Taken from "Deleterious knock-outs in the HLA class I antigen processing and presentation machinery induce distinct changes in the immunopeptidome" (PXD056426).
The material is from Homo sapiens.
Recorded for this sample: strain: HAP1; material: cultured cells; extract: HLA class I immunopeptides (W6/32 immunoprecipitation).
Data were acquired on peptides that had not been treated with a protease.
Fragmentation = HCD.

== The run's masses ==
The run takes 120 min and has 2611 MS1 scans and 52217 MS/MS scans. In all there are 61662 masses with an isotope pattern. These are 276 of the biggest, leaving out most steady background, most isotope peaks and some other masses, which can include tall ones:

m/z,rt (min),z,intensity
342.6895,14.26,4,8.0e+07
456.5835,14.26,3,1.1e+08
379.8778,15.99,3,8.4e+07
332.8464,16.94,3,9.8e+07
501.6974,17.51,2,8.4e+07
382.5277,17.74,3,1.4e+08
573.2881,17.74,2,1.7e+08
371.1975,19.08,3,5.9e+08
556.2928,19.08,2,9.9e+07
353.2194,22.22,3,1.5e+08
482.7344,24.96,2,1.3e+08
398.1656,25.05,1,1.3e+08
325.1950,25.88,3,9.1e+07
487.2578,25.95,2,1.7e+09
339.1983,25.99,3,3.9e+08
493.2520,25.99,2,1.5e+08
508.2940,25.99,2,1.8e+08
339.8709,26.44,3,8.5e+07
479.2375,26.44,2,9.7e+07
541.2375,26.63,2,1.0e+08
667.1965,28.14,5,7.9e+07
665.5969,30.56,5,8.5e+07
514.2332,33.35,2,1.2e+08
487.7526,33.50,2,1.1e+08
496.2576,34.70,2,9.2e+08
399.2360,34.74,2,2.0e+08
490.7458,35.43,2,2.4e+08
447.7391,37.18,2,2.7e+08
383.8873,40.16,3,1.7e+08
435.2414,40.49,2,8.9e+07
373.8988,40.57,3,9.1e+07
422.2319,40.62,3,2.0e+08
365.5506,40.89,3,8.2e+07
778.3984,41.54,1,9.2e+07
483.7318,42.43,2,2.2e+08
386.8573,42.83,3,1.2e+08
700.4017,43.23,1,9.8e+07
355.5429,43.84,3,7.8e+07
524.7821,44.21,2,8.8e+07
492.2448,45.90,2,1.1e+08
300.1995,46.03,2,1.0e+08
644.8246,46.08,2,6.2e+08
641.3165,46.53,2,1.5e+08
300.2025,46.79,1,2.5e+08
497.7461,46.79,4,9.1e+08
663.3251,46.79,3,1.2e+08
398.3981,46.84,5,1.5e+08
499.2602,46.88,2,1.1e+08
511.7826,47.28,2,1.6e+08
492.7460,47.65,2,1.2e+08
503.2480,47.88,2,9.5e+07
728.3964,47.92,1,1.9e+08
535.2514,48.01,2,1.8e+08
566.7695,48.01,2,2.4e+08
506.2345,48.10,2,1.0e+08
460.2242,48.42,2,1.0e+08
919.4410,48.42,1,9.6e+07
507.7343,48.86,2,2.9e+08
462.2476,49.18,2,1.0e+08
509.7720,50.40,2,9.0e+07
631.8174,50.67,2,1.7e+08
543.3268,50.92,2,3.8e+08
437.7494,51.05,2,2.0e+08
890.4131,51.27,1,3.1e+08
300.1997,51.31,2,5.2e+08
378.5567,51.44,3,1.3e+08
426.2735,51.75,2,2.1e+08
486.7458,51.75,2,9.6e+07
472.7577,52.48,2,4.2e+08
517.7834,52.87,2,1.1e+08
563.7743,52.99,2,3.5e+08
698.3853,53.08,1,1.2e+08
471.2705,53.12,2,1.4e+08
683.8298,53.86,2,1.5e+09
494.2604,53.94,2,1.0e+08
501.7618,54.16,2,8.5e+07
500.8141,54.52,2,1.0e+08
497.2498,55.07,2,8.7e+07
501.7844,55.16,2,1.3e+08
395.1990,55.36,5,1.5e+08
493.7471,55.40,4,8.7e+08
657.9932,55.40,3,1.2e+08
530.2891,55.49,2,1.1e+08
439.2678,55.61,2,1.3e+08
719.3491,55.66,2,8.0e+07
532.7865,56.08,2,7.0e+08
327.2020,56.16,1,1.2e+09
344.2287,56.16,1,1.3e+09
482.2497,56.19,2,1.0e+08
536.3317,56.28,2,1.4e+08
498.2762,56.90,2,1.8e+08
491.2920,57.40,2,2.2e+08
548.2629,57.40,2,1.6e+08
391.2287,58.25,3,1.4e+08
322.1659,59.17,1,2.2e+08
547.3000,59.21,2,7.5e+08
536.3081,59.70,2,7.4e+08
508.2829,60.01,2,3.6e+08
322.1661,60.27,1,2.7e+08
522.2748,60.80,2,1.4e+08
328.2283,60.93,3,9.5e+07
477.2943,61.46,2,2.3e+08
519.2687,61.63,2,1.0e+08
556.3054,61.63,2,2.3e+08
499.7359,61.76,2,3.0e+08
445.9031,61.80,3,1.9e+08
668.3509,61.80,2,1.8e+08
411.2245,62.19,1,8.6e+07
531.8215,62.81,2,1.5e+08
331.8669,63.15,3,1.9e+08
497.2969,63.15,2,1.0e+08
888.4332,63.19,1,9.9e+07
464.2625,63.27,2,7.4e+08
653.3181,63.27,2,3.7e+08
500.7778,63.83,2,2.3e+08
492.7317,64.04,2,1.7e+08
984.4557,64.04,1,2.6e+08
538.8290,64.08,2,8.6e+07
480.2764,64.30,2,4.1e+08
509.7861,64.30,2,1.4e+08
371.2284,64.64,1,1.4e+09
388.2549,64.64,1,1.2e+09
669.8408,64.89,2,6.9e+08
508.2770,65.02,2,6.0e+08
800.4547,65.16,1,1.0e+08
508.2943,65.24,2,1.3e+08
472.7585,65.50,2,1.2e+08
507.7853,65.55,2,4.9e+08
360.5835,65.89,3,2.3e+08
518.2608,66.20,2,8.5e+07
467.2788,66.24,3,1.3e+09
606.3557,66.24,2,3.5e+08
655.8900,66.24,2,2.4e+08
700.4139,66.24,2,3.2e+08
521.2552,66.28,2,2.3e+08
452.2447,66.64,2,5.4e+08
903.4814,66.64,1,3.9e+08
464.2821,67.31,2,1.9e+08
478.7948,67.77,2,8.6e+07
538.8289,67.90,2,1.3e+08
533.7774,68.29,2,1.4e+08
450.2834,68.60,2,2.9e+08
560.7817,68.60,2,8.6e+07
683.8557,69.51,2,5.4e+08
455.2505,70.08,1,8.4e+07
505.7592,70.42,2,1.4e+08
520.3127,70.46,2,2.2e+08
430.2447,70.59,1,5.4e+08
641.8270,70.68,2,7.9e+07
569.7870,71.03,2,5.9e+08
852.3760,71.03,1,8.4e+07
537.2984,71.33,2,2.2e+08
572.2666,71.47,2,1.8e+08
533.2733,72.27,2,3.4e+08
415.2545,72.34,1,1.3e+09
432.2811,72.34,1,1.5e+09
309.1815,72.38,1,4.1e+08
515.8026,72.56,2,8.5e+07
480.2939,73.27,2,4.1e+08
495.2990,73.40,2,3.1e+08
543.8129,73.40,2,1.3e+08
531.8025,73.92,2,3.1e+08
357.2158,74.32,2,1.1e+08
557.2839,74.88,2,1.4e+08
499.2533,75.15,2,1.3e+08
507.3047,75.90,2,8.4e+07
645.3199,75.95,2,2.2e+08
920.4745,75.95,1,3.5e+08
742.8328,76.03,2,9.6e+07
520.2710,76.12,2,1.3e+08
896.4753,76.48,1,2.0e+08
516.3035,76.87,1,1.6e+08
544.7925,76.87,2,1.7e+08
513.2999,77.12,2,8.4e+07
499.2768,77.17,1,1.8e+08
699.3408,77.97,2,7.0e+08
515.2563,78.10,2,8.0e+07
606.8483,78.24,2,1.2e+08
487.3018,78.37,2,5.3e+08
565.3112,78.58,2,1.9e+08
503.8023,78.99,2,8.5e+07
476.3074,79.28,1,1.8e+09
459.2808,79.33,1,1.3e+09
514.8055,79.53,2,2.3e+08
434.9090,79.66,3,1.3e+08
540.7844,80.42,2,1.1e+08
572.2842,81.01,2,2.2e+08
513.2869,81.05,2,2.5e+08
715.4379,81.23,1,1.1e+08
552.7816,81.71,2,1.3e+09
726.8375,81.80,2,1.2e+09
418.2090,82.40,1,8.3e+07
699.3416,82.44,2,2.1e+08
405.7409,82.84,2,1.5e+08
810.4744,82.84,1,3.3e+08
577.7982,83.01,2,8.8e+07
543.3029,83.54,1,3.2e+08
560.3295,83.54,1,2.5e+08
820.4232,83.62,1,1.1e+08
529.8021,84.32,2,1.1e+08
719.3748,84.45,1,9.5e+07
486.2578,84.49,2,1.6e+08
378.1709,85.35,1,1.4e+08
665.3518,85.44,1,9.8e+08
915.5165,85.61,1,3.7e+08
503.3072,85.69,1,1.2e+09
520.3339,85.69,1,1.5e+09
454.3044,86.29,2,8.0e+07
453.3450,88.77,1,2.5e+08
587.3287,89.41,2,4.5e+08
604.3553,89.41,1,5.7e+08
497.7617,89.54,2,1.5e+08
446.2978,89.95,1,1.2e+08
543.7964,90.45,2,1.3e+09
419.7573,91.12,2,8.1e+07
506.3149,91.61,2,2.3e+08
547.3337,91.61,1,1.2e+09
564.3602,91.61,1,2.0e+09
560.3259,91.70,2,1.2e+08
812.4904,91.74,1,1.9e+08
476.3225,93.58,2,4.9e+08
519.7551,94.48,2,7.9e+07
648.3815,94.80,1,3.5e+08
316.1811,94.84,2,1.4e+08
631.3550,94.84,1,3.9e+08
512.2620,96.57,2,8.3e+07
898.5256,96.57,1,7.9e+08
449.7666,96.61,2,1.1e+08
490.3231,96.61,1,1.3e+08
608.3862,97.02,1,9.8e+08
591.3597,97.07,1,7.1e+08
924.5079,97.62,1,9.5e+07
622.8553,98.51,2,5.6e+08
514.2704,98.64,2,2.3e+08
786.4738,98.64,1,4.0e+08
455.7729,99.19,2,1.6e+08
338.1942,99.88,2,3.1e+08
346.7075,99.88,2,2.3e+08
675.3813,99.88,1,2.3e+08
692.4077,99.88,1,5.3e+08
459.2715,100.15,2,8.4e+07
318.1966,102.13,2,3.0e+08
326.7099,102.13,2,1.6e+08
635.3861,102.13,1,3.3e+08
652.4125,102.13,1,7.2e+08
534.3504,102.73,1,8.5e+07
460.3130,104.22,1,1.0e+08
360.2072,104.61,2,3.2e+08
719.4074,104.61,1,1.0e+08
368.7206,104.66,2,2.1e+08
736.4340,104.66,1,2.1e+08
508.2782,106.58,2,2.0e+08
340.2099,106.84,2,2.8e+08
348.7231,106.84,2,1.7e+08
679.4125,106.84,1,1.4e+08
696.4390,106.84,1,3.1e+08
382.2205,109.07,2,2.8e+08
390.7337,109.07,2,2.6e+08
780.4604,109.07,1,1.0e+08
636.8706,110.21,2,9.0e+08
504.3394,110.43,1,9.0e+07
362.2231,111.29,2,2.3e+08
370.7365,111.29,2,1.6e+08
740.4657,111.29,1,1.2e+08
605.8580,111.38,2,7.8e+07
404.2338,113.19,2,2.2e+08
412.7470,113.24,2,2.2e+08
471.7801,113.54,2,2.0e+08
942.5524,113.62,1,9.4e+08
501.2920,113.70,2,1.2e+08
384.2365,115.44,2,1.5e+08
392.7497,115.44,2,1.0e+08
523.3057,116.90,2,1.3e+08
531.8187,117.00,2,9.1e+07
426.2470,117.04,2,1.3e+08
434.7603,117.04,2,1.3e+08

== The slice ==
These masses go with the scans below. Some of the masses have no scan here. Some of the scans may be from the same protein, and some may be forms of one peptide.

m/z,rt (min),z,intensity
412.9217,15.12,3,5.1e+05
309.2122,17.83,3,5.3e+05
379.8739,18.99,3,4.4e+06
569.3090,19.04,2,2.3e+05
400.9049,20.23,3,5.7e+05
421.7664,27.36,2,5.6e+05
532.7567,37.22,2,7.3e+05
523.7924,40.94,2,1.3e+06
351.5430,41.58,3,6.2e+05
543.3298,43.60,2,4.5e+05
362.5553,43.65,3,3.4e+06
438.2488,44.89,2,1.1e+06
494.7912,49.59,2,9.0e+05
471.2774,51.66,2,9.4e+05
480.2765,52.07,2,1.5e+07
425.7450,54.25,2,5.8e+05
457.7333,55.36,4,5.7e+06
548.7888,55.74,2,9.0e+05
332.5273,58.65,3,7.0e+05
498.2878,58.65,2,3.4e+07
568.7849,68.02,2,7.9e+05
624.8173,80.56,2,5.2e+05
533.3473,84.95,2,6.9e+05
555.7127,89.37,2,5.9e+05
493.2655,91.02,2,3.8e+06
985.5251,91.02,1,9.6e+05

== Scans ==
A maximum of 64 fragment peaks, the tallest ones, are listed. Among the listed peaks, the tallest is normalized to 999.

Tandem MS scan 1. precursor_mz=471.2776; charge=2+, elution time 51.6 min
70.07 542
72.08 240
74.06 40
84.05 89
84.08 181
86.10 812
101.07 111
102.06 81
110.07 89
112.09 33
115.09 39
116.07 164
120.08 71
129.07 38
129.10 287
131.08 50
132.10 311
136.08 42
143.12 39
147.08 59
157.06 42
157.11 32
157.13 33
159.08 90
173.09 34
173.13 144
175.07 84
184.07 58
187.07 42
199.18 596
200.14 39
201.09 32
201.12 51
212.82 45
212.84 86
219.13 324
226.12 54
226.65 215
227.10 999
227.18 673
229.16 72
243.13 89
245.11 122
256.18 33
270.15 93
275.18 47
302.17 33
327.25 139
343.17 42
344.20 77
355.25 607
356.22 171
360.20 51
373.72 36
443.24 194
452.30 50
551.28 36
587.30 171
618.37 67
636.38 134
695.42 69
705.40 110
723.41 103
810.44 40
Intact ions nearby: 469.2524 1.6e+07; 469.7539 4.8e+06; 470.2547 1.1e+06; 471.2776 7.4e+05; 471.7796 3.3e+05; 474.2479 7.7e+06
Fragment matches: y1 at 132.10 | y2 at 219.13 | y6 at 587.30 | b2 at 256.18 | b3 at 355.25 | b4 at 452.30 | b4++ at 226.65 | b5++ at 275.18 | b6 at 636.38 | b7 at 723.41 | b8 at 810.44 | y2-H2O at 201.12 | b6-H2O at 618.37 | b7-H2O at 705.40 | a3 at 327.25 | a7 at 695.42 | int(SS-CO) at 147.08 | int(SS-H2O) at 157.06 | int(SS) at 175.07 | P immonium at 70.07 | V immonium at 72.08 | L/I immonium at 86.10 | R-NH3 immonium at 112.09
Peptide call: RVVPPSSSL
Estimated confidence: 99%

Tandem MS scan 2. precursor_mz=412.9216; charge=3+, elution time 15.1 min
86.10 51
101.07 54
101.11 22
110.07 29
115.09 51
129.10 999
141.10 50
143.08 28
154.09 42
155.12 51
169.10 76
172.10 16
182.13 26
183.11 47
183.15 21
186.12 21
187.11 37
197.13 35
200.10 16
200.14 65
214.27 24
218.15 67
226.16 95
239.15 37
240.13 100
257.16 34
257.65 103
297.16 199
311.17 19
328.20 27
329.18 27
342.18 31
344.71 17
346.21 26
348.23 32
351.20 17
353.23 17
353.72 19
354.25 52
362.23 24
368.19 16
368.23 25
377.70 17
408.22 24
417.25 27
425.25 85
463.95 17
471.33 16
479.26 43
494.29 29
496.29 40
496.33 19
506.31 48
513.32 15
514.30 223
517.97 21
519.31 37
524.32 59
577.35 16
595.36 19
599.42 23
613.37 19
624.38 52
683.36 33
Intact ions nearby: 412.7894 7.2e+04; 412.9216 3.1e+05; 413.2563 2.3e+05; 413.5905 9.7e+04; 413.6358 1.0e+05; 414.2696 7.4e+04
Fragment matches: y2 at 218.15 | y3 at 346.21 | y4 at 417.25 | y5 at 514.30 | y5++ at 257.65 | y6 at 613.37 | y10++ at 519.31 | b2 at 200.14 | b4 at 368.23 | b5 at 496.29 | b6 at 624.38 | b7++ at 362.23 | y3-H2O at 328.20 | y3-NH3 at 329.18 | b2-H2O at 182.13 | b2-NH3 at 183.11 | b4-NH3 at 351.20 | b5-NH3 at 479.26 | b5-NH3++ at 240.13 | b7-H2O++ at 353.23 | b7-NH3++ at 353.72 | a1 at 101.11 | int(PAQ) at 297.16 | int(APAQ) at 368.19 | int(PAQK) at 425.25 | int(PAQKV) at 524.32 | Q immonium at 101.07
Peptide call: KAPAQKVPAQKA
Estimated confidence: 99%

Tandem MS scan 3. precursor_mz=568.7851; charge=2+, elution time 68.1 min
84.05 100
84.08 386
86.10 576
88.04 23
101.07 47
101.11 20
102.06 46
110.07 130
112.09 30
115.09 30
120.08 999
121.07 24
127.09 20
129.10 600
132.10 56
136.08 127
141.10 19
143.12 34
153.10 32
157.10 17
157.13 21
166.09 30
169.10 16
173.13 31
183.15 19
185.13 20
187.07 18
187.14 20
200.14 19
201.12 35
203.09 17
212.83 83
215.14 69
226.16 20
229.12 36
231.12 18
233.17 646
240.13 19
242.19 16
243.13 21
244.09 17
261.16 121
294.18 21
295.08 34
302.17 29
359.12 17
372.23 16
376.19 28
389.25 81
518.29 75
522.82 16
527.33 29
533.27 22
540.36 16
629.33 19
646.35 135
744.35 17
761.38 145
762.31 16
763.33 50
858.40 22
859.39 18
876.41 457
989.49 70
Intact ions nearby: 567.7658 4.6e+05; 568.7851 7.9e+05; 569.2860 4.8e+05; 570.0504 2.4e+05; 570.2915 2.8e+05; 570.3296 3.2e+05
Fragment matches: y1 at 132.10 | y3 at 389.25 | y4 at 518.29 | y5 at 646.35 | y6 at 761.38 | y7 at 876.41 | y8 at 989.49 | b2 at 261.16 | b3 at 376.19 | y3-NH3 at 372.23 | y5-NH3 at 629.33 | y6-NH3 at 744.35 | y7-H2O at 858.40 | y7-NH3 at 859.39 | a2 at 233.17 | int(LD-CO) at 201.12 | int(LD) at 229.12 | int(DQ) at 244.09 | int(DDQ) at 359.12 | E-H2O immonium at 84.05 | L/I immonium at 86.10 | D immonium at 88.04 | Q immonium at 101.07 | E immonium at 102.06 | R-NH3 immonium at 112.09 | F immonium at 120.08
Peptide call: FLDDQETRL
Estimated confidence: 99%

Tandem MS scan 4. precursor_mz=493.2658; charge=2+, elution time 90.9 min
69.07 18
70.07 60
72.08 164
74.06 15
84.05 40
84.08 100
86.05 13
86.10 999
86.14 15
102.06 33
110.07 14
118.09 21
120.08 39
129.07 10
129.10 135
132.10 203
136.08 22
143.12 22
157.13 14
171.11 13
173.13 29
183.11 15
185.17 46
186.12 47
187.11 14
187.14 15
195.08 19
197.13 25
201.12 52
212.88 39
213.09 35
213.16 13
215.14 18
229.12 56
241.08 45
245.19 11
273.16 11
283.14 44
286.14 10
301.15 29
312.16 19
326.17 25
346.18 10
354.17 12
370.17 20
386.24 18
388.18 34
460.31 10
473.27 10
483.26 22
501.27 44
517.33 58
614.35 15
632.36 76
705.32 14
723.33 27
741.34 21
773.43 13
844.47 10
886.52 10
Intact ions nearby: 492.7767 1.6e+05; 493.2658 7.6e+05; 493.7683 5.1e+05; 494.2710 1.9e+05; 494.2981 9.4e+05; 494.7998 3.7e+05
Fragment matches: y1 at 132.10 | y2 at 245.19 | y4 at 460.31 | y5 at 517.33 | y6 at 632.36 | b2 at 241.08 | b3 at 354.17 | b7 at 741.34 | y6-H2O at 614.35 | b7-H2O at 723.33 | a1 at 84.05 | a2 at 213.09 | a3 at 326.17 | int(SL-CO) at 173.13 | int(SL-H2O) at 183.11 | int(GK) at 186.12 | int(SL) at 201.12 | int(ID) at 229.12 | int(GKS) at 273.16 | int(IDG) at 286.14 | int(DGK) at 301.15 | int(GKSL) at 386.24 | int(DGKS) at 388.18 | K-NH3 immonium at 84.08 | L/I immonium at 86.10 | E immonium at 102.06
Peptide call: [Gln->pyro-Glu]-QEIDGKSLL
Estimated confidence: 99%

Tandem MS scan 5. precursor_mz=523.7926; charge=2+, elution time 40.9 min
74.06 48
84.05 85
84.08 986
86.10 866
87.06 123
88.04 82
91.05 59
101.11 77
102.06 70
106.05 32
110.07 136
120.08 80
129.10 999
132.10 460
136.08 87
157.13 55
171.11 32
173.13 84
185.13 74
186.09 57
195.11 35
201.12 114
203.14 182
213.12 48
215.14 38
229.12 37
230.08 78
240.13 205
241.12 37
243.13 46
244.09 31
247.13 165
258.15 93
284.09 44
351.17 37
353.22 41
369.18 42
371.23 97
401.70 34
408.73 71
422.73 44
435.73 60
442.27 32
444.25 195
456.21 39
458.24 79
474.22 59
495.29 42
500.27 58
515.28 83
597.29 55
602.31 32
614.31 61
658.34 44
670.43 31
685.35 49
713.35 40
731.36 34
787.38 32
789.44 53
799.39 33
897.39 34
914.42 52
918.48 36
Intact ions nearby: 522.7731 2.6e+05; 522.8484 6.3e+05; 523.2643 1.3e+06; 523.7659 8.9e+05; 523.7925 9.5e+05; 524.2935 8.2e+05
Fragment matches: y1 at 132.10 | y2 at 203.14 | y7 at 789.44 | y8 at 918.48 | b2 at 258.15 | b4 at 474.22 | b5 at 602.31 | b6 at 731.36 | b7++ at 422.73 | b8++ at 458.24 | y2-H2O at 185.13 | b2-H2O at 240.13 | b2-NH3 at 241.12 | b4-H2O at 456.21 | b6-H2O at 713.35 | a1 at 101.11 | p-NH3++ at 515.28 | int(KEL-H2O) at 353.22 | int(KEL) at 371.23 | int(KELA) at 442.27 | int(EKEL) at 500.27 | E-H2O immonium at 84.05 | K-NH3 immonium at 84.08 | L/I immonium at 86.10 | E immonium at 102.06
Peptide call: KESEKELAL
Estimated confidence: 99%

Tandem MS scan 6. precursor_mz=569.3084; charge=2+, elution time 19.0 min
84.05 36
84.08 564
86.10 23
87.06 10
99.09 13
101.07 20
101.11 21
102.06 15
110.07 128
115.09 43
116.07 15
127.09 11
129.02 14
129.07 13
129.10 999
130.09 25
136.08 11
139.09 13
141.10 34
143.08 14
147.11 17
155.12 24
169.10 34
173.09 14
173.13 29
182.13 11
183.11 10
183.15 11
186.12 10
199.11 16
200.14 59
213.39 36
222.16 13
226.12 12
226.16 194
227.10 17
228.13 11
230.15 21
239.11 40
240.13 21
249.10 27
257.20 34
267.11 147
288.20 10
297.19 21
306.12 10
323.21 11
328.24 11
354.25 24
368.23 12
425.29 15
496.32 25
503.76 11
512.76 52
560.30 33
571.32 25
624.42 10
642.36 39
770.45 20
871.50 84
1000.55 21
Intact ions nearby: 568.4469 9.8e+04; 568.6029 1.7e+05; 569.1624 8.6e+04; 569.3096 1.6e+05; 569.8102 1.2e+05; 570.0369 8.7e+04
Fragment matches: y2 at 288.20 | y5 at 571.32 | y6 at 642.36 | y7 at 770.45 | y8 at 871.50 | y9 at 1000.55 | b2 at 267.11 | b9++ at 503.76 | b2-H2O at 249.10 | a2 at 239.11 | p-H2O++ at 560.30 | E-H2O immonium at 84.05 | K-NH3 immonium at 84.08 | L/I immonium at 86.10 | K immonium at 101.11 | E immonium at 102.06 | H immonium at 110.07
Peptide call: HETKAGPERL
Estimated confidence: 99%

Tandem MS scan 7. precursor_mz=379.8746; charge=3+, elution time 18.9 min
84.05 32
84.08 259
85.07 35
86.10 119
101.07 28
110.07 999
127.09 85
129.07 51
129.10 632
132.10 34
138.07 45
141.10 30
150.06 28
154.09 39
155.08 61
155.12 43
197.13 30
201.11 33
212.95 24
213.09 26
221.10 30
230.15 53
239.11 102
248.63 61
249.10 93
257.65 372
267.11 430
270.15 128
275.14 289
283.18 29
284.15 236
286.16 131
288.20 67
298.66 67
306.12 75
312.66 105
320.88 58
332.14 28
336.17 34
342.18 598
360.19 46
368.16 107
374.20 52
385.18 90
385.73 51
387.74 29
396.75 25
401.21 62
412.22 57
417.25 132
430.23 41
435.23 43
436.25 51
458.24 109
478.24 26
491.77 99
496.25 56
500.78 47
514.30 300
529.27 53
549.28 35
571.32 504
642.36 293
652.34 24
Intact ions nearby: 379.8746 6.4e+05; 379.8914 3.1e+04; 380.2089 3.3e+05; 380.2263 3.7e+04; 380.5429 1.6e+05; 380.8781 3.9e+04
The same neutral mass as scan 6, at another charge and at about the same time. Recurring here: that scan's b2, y2, y5 and y6.
Fragment matches: y1 at 132.10 | y2 at 288.20 | y3 at 417.25 | y4 at 514.30 | y4++ at 257.65 | y5 at 571.32 | y5++ at 286.16 | y6 at 642.36 | y7++ at 385.73 | y8++ at 436.25 | y9++ at 500.78 | b2 at 267.11 | b3 at 368.16 | b4 at 496.25 | b4++ at 248.63 | b5++ at 284.15 | b6++ at 312.66 | y9-H2O++ at 491.77 | b2-H2O at 249.10 | b4-H2O at 478.24 | b5-H2O at 549.28 | b5-H2O++ at 275.14 | a2 at 239.11 | p-NH3+++ at 374.20 | int(AG-CO) at 101.07 | int(GP-CO) at 127.09 | int(AG) at 129.07 | int(GP) at 155.08 | int(TK) at 230.15 | int(ETKA) at 430.23 | E-H2O immonium at 84.05 | K-NH3 immonium at 84.08 | L/I immonium at 86.10 | H immonium at 110.07
Peptide call: HETKAGPERL
Estimated confidence: 99%

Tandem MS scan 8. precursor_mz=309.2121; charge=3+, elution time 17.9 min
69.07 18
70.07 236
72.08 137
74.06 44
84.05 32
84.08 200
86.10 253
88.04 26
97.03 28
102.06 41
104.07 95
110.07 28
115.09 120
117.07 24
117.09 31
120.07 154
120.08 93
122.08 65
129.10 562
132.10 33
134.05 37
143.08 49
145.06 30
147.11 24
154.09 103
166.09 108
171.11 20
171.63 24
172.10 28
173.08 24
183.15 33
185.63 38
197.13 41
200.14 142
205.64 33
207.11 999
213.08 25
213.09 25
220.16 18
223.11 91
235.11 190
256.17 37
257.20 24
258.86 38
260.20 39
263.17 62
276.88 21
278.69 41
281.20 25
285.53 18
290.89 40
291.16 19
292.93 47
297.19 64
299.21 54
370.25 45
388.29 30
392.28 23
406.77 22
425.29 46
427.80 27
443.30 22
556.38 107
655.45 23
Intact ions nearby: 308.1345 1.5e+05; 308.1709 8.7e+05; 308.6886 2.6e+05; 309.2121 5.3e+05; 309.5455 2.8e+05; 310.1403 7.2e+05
Fragment matches: y1 at 132.10 | y2 at 260.20 | y3 at 388.29 | y5 at 556.38 | y5++ at 278.69 | y6 at 655.45 | y7++ at 392.28 | y8++ at 427.80 | y8+++ at 285.53 | b2 at 143.08 | b4 at 370.25 | b4++ at 185.63 | a2 at 115.09 | int(PAK) at 297.19 | int(AKV) at 299.21 | int(PAKK) at 425.29 | P immonium at 70.07 | V immonium at 72.08 | K-NH3 immonium at 84.08 | L/I immonium at 86.10
Peptide call: AAKVPAKKI
Estimated confidence: 99%

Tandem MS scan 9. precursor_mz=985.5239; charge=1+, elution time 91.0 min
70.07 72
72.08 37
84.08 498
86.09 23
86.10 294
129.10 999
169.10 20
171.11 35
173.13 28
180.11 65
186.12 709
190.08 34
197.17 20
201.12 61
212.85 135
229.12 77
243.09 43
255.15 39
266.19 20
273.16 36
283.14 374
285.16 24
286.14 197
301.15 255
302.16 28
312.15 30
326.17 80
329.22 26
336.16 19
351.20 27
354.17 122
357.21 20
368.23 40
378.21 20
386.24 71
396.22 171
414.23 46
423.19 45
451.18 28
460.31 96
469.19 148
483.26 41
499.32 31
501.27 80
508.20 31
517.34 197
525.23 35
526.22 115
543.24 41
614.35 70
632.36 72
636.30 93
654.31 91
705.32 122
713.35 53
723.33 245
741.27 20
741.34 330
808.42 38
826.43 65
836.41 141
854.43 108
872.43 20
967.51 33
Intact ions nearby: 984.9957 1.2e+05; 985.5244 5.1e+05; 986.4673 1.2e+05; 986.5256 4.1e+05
Same neutral mass as scan 4, at another charge and at about the same time. Shared peaks include that scan's b3, b7, y4, y5 and y6.
Fragment matches: y4 at 460.31 | y5 at 517.34 | y6 at 632.36 | b3 at 354.17 | b4 at 469.19 | b5 at 526.22 | b6 at 654.31 | b7 at 741.34 | b8 at 854.43 | y5-H2O at 499.32 | y6-H2O at 614.35 | b4-H2O at 451.18 | b5-H2O at 508.20 | b6-H2O at 636.30 | b7-H2O at 723.33 | b8-H2O at 836.41 | a3 at 326.17 | a7 at 713.35 | a8 at 826.43 | p-H2O at 967.51 | int(GKS-H2O) at 255.15 | int(GKS) at 273.16 | int(IDG) at 286.14 | int(DGK) at 301.15 | int(KSL) at 329.22 | int(GKSL) at 386.24 | int(IDGK) at 414.23 | K-NH3 immonium at 84.08 | L/I immonium at 86.10
Peptide call: [Gln->pyro-Glu]-QEIDGKSLL
Estimated confidence: 99%

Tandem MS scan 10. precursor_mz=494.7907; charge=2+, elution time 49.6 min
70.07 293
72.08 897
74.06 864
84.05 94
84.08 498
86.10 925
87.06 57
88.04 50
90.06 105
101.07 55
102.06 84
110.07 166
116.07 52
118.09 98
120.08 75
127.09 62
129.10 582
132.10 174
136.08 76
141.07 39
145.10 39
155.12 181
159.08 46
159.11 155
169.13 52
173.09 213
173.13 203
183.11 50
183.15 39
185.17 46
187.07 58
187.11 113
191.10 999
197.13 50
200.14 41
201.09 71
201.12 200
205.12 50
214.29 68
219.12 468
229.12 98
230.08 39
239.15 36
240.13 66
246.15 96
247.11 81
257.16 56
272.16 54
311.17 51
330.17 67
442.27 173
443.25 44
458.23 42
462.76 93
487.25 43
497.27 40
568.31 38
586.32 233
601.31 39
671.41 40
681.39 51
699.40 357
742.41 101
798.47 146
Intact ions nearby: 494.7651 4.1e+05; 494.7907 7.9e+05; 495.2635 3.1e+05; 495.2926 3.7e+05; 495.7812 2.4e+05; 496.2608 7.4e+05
Fragment matches: y1 at 90.06 | y2 at 191.10 | b2 at 257.16 | b4 at 487.25 | b5 at 586.32 | b6 at 699.40 | b7 at 798.47 | y2-H2O at 173.09 | y3-H2O at 272.16 | b2-H2O at 239.15 | b2-NH3 at 240.13 | b5-H2O at 568.31 | b6-H2O at 681.39 | a6 at 671.41 | int(VT-CO) at 173.13 | int(VT-H2O) at 183.11 | int(VT) at 201.12 | int(EV) at 229.12 | int(TEV) at 330.17 | int(QTEV) at 458.23 | V immonium at 72.08 | T immonium at 74.06 | E-H2O immonium at 84.05 | K-NH3 immonium at 84.08 | L/I immonium at 86.10 | Q immonium at 101.07 | E immonium at 102.06
Peptide call: KQTEVLVTA
Estimated confidence: 98%

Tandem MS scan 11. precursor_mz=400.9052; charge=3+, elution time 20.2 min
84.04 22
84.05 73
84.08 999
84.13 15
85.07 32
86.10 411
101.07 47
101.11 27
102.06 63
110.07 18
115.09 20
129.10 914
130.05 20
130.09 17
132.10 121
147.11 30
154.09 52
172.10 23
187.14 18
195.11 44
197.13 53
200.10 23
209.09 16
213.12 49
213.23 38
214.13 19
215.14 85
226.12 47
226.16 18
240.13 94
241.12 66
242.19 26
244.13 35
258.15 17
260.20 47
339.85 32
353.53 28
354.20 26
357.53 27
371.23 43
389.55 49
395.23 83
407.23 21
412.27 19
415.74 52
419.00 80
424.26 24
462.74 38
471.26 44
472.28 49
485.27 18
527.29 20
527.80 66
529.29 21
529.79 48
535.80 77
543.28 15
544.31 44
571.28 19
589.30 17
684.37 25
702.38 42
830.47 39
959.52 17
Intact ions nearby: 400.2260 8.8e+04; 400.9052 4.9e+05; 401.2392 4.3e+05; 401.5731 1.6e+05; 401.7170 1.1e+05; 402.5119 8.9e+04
Fragment matches: y1 at 132.10 | y2 at 260.20 | y6 at 702.38 | y7 at 830.47 | y7++ at 415.74 | y8++ at 472.28 | b2 at 258.15 | b3 at 371.23 | b8++ at 471.26 | y2-H2O at 242.19 | y4-H2O at 485.27 | y6-H2O at 684.37 | y7-NH3++ at 407.23 | y9-H2O++ at 527.80 | b2-H2O at 240.13 | b2-NH3 at 241.12 | b3-NH3 at 354.20 | b8-NH3++ at 462.74 | a1 at 101.11 | p-NH3+++ at 395.23 | E-H2O immonium at 84.05 | K-NH3 immonium at 84.08 | L/I immonium at 86.10 | Q immonium at 101.07 | E immonium at 102.06
Peptide call: KEIKAQQDKL
Estimated confidence: 99%

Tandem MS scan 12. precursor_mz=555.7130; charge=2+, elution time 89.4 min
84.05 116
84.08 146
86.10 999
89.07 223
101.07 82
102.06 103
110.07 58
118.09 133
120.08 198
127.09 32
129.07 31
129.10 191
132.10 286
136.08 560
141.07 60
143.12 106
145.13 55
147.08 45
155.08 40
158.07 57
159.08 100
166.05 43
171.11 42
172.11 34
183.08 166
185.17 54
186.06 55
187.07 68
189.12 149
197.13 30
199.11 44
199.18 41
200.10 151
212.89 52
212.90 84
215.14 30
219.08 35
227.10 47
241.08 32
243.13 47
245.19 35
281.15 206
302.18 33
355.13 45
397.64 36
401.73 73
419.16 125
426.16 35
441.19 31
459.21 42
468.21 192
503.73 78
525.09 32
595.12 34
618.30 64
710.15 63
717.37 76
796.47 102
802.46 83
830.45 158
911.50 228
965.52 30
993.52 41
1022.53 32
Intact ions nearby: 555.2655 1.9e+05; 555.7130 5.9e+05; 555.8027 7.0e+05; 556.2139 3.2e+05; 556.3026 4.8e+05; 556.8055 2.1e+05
Fragment matches: no ion series assigned
Peptide call: no peptide assigned

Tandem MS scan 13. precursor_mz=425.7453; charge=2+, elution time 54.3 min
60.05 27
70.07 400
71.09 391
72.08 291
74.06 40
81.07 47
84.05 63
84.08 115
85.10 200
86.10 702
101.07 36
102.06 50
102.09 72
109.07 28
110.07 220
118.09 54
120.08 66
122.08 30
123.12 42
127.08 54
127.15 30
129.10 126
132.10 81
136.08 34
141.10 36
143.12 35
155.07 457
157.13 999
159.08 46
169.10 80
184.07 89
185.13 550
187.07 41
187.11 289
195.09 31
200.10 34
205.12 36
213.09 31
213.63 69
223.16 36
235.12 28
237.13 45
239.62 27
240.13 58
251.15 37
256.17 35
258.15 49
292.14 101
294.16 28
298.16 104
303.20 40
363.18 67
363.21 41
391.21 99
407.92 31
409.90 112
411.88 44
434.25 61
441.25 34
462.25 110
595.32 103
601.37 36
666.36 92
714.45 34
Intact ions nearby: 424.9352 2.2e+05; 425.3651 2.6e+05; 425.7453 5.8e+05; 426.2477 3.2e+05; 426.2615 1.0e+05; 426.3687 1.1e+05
Fragment matches: y1 at 118.09 | y2 at 205.12 | y4 at 441.25 | y6 at 595.32 | y6++ at 298.16 | y7 at 666.36 | b2 at 185.13 | b3 at 256.17 | y2-H2O at 187.11 | a2 at 157.13 | int(AP-CO) at 141.10 | int(AP) at 169.10 | int(GH) at 195.09 | int(HV) at 237.13 | int(PGH) at 292.14 | int(GHV) at 294.16 | int(APGH) at 363.18 | int(PGHV) at 391.21 | S immonium at 60.05 | P immonium at 70.07 | V immonium at 72.08 | L/I immonium at 86.10 | H immonium at 110.07
Peptide call: AIAPGHVSV
Estimated confidence: 90%

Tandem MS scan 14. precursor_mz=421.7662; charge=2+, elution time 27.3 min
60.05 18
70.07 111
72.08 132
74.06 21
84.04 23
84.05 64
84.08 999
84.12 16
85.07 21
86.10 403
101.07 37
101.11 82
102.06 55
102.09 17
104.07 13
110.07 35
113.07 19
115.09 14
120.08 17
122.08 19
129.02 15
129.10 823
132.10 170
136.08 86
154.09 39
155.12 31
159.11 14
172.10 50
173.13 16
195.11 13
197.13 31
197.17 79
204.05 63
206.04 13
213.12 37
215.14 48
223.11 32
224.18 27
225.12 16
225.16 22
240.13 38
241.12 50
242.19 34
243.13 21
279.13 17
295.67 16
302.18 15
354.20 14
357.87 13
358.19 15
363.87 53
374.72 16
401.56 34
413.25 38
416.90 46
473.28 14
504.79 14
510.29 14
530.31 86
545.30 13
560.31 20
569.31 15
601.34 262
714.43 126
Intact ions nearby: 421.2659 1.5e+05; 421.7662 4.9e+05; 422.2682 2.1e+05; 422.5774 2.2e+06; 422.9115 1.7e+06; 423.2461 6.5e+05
Fragment matches: y1 at 132.10 | y4 at 473.28 | y5 at 601.34 | y6 at 714.43 | b2 at 242.19 | y2-NH3 at 243.13 | b2-H2O at 224.18 | b2-NH3 at 225.16 | a1 at 101.11 | p-NH3++ at 413.25 | Q-NH3 immonium at 84.05 | K-NH3 immonium at 84.08 | L/I immonium at 86.10 | Q immonium at 101.07
Peptide call: KIQRGQI
Estimated confidence: 55%
Alternative assignments: KLAGGLRGA (prob. 25%); anything else (prob. 20%)
The fragments do not clearly separate these candidates.

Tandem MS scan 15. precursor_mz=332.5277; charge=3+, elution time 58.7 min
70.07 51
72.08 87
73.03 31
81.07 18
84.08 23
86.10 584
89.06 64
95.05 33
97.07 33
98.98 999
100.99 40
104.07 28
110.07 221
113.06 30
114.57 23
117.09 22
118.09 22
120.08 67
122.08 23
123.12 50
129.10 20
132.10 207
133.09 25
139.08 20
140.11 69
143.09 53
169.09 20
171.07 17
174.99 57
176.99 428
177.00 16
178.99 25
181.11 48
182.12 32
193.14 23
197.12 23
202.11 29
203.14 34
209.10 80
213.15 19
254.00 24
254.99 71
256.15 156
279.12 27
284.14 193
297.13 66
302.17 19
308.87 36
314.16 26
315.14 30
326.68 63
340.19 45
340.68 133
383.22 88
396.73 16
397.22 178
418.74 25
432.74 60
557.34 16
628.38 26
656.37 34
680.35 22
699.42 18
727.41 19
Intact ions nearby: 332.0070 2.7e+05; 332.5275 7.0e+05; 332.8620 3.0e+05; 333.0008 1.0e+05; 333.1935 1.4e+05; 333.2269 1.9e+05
Fragment matches: y1 at 132.10 | y2 at 203.14 | b2 at 209.10 | b5++ at 284.14 | b6 at 680.35 | b6++ at 340.68 | b7++ at 397.22 | b8++ at 432.74 | a2 at 181.11 | L/I immonium at 86.10 | H immonium at 110.07
Peptide call: HASDRIIAL
Estimated confidence: 98%

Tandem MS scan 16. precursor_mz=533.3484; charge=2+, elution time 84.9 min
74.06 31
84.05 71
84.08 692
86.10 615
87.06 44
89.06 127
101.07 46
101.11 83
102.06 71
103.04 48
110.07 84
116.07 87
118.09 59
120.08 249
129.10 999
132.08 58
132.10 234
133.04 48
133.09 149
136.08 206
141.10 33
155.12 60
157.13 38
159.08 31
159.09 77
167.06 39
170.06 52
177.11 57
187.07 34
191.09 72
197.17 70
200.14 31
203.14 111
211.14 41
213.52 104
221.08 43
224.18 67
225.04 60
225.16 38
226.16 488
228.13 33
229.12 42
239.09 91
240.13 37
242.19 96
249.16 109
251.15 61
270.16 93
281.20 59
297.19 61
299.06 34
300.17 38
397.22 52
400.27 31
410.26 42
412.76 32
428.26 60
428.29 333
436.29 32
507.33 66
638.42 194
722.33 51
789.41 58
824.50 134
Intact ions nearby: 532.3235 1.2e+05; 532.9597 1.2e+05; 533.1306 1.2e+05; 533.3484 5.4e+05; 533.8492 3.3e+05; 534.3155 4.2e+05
Fragment matches: y1 at 132.10 | y2 at 203.14 | y4 at 428.29 | y6 at 638.42 | y7 at 824.50 | y7++ at 412.76 | b2 at 242.19 | b3 at 428.26 | b2-H2O at 224.18 | b2-NH3 at 225.16 | b3-H2O at 410.26 | a1 at 101.11 | a3 at 400.27 | int(PKA) at 297.19 | int(LWP) at 397.22 | int(PLPK) at 436.29 | int(PLPKA) at 507.33 | K-NH3 immonium at 84.08 | L/I immonium at 86.10 | W immonium at 159.09
Peptide call: KLWPLPKAL
Estimated confidence: 99%

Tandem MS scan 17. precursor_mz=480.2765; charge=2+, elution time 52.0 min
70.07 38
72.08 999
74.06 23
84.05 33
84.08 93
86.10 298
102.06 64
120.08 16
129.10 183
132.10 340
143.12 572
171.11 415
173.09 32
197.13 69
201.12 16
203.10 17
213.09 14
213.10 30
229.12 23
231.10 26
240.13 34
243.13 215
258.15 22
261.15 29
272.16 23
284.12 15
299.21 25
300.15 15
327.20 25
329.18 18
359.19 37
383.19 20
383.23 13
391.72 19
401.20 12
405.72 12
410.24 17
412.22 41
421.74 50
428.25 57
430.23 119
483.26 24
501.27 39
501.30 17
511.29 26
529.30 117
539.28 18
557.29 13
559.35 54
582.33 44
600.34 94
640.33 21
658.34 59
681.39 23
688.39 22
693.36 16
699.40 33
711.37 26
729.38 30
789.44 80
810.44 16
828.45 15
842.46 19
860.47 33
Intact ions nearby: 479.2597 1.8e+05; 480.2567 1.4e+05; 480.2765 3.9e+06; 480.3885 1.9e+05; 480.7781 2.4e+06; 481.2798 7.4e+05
Fragment matches: y1 at 132.10 | y2 at 261.15 | y5 at 559.35 | y6 at 688.39 | y7 at 789.44 | y8 at 860.47 | b2 at 171.11 | b3 at 272.16 | b4 at 401.20 | b5 at 529.30 | b6 at 600.34 | b7 at 699.40 | b8 at 828.45 | y2-H2O at 243.13 | y8-H2O at 842.46 | y8-H2O++ at 421.74 | b4-H2O at 383.19 | b5-H2O at 511.29 | b6-H2O at 582.33 | b7-H2O at 681.39 | b8-H2O at 810.44 | b8-H2O++ at 405.72 | a2 at 143.12 | a5 at 501.30 | int(AT) at 173.09 | int(VE-CO) at 201.12 | int(TE-CO) at 203.10 | int(TE-H2O) at 213.09 | int(VE) at 229.12 | int(TE) at 231.10 | int(EK-H2O) at 240.13 | int(EK) at 258.15 | int(KAV) at 299.21 | int(AVE) at 300.15 | int(EKA) at 329.18 | int(TEK) at 359.19 | int(EKAV) at 428.25 | int(ATEK) at 430.23 | V immonium at 72.08 | T immonium at 74.06 | E-H2O immonium at 84.05 | K-NH3 immonium at 84.08 | L/I immonium at 86.10 | E immonium at 102.06
Peptide call: VATEKAVEL
Estimated confidence: 99%

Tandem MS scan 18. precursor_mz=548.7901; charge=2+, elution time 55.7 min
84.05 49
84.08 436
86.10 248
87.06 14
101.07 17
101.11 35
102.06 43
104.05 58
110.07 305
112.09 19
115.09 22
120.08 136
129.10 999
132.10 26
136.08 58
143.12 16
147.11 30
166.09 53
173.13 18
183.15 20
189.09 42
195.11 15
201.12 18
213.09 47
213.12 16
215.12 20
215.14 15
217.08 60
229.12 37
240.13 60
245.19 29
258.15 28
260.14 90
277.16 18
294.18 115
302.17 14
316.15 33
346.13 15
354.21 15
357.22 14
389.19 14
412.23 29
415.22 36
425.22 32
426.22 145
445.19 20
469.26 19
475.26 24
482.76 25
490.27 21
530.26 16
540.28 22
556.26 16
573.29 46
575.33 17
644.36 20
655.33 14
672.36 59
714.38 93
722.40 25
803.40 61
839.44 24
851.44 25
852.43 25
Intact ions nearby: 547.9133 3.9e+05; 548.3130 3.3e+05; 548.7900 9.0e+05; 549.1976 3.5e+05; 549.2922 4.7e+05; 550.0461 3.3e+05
Fragment matches: y1 at 166.09 | y2 at 294.18 | y3 at 425.22 | y7 at 839.44 | b2 at 258.15 | b5 at 573.29 | b6 at 672.36 | b7 at 803.40 | y2-NH3 at 277.16 | b2-H2O at 240.13 | b5-NH3 at 556.26 | b6-NH3 at 655.33 | a1 at 101.11 | a6 at 644.36 | p-NH3++ at 540.28 | E-H2O immonium at 84.05 | K-NH3 immonium at 84.08 | E immonium at 102.06 | M immonium at 104.05 | F immonium at 120.08
Peptide call: KESEVVMKF
Estimated confidence: 99%

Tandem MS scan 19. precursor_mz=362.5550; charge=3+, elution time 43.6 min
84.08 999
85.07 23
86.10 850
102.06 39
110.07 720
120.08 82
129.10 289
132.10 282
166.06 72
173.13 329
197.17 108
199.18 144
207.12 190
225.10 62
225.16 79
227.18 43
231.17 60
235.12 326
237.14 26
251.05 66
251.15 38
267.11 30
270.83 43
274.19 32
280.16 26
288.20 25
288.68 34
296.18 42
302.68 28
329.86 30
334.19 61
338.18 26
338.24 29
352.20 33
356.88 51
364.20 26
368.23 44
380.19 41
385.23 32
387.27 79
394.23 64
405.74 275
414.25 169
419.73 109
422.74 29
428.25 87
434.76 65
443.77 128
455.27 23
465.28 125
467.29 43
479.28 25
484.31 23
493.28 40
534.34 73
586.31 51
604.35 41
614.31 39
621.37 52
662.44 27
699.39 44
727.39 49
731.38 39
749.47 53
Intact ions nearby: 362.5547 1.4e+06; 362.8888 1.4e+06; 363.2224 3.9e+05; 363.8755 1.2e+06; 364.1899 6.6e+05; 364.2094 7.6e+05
Fragment matches: y1 at 132.10 | y2 at 231.17 | y3 at 368.23 | y4 at 465.28 | y6 at 731.38 | y7++ at 422.74 | y8++ at 479.28 | b4 at 484.31 | b5 at 621.37 | b7++ at 428.25 | b2-NH3 at 225.16 | b3-NH3 at 338.24 | b4-NH3 at 467.29 | b5-NH3 at 604.35 | b5-NH3++ at 302.68 | b7-NH3++ at 419.73 | p-NH3+++ at 356.88 | int(PHV) at 334.19 | int(IEH) at 380.19 | int(LIEH) at 493.28 | K-NH3 immonium at 84.08 | L/I immonium at 86.10 | E immonium at 102.06 | H immonium at 110.07
Peptide call: KLIEHPHVL
Estimated confidence: 99%

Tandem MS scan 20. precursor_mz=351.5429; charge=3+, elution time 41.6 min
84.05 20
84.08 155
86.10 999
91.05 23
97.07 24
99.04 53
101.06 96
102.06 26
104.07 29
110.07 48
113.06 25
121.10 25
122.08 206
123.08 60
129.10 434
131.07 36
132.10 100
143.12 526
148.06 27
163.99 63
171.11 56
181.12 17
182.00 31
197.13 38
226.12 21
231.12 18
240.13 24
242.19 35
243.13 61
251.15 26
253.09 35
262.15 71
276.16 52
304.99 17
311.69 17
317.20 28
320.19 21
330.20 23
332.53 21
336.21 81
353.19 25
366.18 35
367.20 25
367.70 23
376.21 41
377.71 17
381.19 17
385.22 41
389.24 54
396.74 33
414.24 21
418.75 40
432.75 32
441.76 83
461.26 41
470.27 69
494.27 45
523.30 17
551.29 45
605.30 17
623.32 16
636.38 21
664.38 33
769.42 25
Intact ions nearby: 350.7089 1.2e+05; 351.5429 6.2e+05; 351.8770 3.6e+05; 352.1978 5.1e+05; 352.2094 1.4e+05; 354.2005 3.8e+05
Fragment matches: y1 at 132.10 | y3 at 389.24 | y5++ at 320.19 | y6++ at 377.71 | y7++ at 441.76 | y8+++ at 332.53 | b2 at 171.11 | b4 at 414.24 | b5 at 551.29 | b6 at 664.38 | b7++ at 396.74 | b8++ at 461.26 | y2-H2O at 243.13 | y7-H2O++ at 432.75 | a2 at 143.12 | a5 at 523.30 | a6 at 636.38 | int(LK) at 242.19 | int(HI) at 251.15 | int(DH) at 253.09 | int(DHI) at 366.18 | int(KDH) at 381.19 | int(LKDH) at 494.27 | E-H2O immonium at 84.05 | K-NH3 immonium at 84.08 | L/I immonium at 86.10 | E immonium at 102.06 | H immonium at 110.07
Peptide call: GLKDHIKEI
Estimated confidence: 50%
Alternative assignments: GLKDHLKEI (prob. 50%)
Mass alone cannot separate the I and L versions.

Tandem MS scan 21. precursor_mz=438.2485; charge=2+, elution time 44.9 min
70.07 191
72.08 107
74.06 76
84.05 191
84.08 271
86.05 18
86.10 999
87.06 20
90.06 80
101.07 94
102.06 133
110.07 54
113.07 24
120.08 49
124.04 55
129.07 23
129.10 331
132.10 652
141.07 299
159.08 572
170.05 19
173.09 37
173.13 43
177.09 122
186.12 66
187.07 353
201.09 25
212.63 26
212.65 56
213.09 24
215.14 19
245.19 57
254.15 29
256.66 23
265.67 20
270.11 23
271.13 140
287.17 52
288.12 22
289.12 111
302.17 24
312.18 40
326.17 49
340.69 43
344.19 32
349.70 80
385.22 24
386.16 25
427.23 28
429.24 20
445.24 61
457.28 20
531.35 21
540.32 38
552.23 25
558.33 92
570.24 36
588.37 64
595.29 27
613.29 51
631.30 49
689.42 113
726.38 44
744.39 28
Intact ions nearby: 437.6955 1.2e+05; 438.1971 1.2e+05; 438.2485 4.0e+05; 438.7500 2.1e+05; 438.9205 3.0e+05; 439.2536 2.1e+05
Fragment matches: y1 at 132.10 | y2 at 245.19 | y5 at 531.35 | y6 at 588.37 | y7 at 689.42 | b2 at 187.07 | b3 at 288.12 | b7 at 631.30 | b8 at 744.39 | b3-H2O at 270.11 | b7-H2O at 613.29 | b8-H2O at 726.38 | a2 at 159.08 | p-H2O++ at 429.24 | int(GK) at 186.12 | int(TL) at 215.14 | int(TGK) at 287.17 | int(TGKG) at 344.19 | T immonium at 74.06 | E-H2O immonium at 84.05 | K-NH3 immonium at 84.08 | L/I immonium at 86.10 | E immonium at 102.06
Peptide call: GETGKGTLL
Estimated confidence: 99%

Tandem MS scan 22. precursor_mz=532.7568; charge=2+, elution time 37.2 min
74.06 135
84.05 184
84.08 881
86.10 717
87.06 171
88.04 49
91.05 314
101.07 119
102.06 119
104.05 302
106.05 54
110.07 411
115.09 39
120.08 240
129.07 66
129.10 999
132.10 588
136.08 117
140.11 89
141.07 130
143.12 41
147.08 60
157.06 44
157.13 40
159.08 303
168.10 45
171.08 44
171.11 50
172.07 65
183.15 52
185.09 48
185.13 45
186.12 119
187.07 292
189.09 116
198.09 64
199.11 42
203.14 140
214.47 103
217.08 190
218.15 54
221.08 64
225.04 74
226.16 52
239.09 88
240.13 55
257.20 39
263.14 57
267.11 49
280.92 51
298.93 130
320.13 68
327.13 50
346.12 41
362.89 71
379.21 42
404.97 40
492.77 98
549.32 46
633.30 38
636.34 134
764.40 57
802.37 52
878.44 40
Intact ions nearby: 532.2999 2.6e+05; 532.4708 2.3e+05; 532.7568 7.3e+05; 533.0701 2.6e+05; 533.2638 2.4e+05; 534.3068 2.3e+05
Fragment matches: y1 at 132.10 | y2 at 263.14 | y6 at 636.34 | y8 at 764.40 | y9 at 878.44 | b2 at 187.07 | b9 at 802.37 | a2 at 159.08 | int(STM) at 320.13 | T immonium at 74.06 | E-H2O immonium at 84.05 | K-NH3 immonium at 84.08 | L/I immonium at 86.10 | N immonium at 87.06 | E immonium at 102.06 | M immonium at 104.05
Peptide call: GENGAGKSTML
Estimated confidence: 98%

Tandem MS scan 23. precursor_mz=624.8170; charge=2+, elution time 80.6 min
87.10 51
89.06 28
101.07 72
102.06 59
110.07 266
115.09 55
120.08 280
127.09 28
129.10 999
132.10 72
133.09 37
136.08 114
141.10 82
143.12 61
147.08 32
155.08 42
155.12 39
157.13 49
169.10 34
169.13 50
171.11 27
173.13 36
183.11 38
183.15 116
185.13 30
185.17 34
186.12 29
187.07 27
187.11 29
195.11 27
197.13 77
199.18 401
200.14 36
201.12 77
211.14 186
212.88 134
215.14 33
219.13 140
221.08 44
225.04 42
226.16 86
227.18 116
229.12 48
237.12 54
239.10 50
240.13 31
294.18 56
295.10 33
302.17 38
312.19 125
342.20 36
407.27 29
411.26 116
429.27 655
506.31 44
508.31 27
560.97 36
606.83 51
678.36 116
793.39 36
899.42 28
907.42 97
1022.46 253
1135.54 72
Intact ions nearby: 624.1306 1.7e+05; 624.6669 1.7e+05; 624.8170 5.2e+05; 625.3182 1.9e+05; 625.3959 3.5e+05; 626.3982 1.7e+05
Fragment matches: y2 at 237.12 | y4 at 506.31 | y6 at 678.36 | y7 at 793.39 | y8 at 907.42 | y9 at 1022.46 | y10 at 1135.54 | b2 at 227.18 | b3 at 342.20 | b8 at 899.42 | a2 at 199.18 | F immonium at 120.08
Peptide call: ILDNDGDRLFA
Estimated confidence: 99%

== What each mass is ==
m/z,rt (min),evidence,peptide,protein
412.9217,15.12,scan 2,KAPAQKVPAQKA,RPL14
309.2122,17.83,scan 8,AAKVPAKKI,RPL14
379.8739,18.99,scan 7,HETKAGPERL,RRN3
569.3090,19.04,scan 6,HETKAGPERL,RRN3
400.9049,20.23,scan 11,KEIKAQQDKL,SPTBN1
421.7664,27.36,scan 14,KIQRGQI (uncertain),-
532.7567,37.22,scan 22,GENGAGKSTML,ABCF3
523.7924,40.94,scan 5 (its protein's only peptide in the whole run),KESEKELAL,M6PR (rests on one peptide)
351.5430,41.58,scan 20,GLKDHIKEI (I or L uncertain),GFPT1 (or a close relative)
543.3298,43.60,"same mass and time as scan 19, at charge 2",KLIEHPHVL,BRSK2 (or a close relative)
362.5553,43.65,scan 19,KLIEHPHVL,BRSK2 (or a close relative)
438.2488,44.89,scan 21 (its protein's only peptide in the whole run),GETGKGTLL,TIAM2 (rests on one peptide)
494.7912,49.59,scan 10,KQTEVLVTA,ANGEL2
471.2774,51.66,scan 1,RVVPPSSSL,E2F7
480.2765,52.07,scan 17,VATEKAVEL,TKT
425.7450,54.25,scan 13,AIAPGHVSV,TRAFD1
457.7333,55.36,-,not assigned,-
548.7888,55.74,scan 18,KESEVVMKF,ABCF3
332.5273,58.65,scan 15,HASDRIIAL,TKT
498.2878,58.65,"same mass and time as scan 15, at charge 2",HASDRIIAL,TKT
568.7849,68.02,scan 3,FLDDQETRL,TRAFD1
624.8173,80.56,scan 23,ILDNDGDRLFA,COPZ1
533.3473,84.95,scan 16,KLWPLPKAL,TBL3
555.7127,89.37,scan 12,not assigned,-
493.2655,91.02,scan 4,[Gln->pyro-Glu]-QEIDGKSLL,SAMD13 (or a close relative)
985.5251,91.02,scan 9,[Gln->pyro-Glu]-QEIDGKSLL,SAMD13 (or a close relative)

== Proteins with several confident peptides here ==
- Scans 2 and 8: 2 peptides of Large ribosomal subunit protein eL14 (RPL14, P50914). These scans cover residues 158-166 and 172-183 of its 215 residues.
- Scans 3 and 13: 2 peptides of TRAF-type zinc finger domain-containing protein 1 (TRAFD1, O14545). These scans cover residues 4-12 and 505-513 of its 582 residues.
- Scans 15 and 17: 2 peptides of Transketolase (TKT, P29401). These scans cover residues 330-338 and 452-460 of its 623 residues.
- Scans 18 and 22: 2 peptides of ATP-binding cassette sub-family F member 3 (ABCF3, Q9NUQ8). These scans cover residues 472-480 and 525-535 of its 709 residues.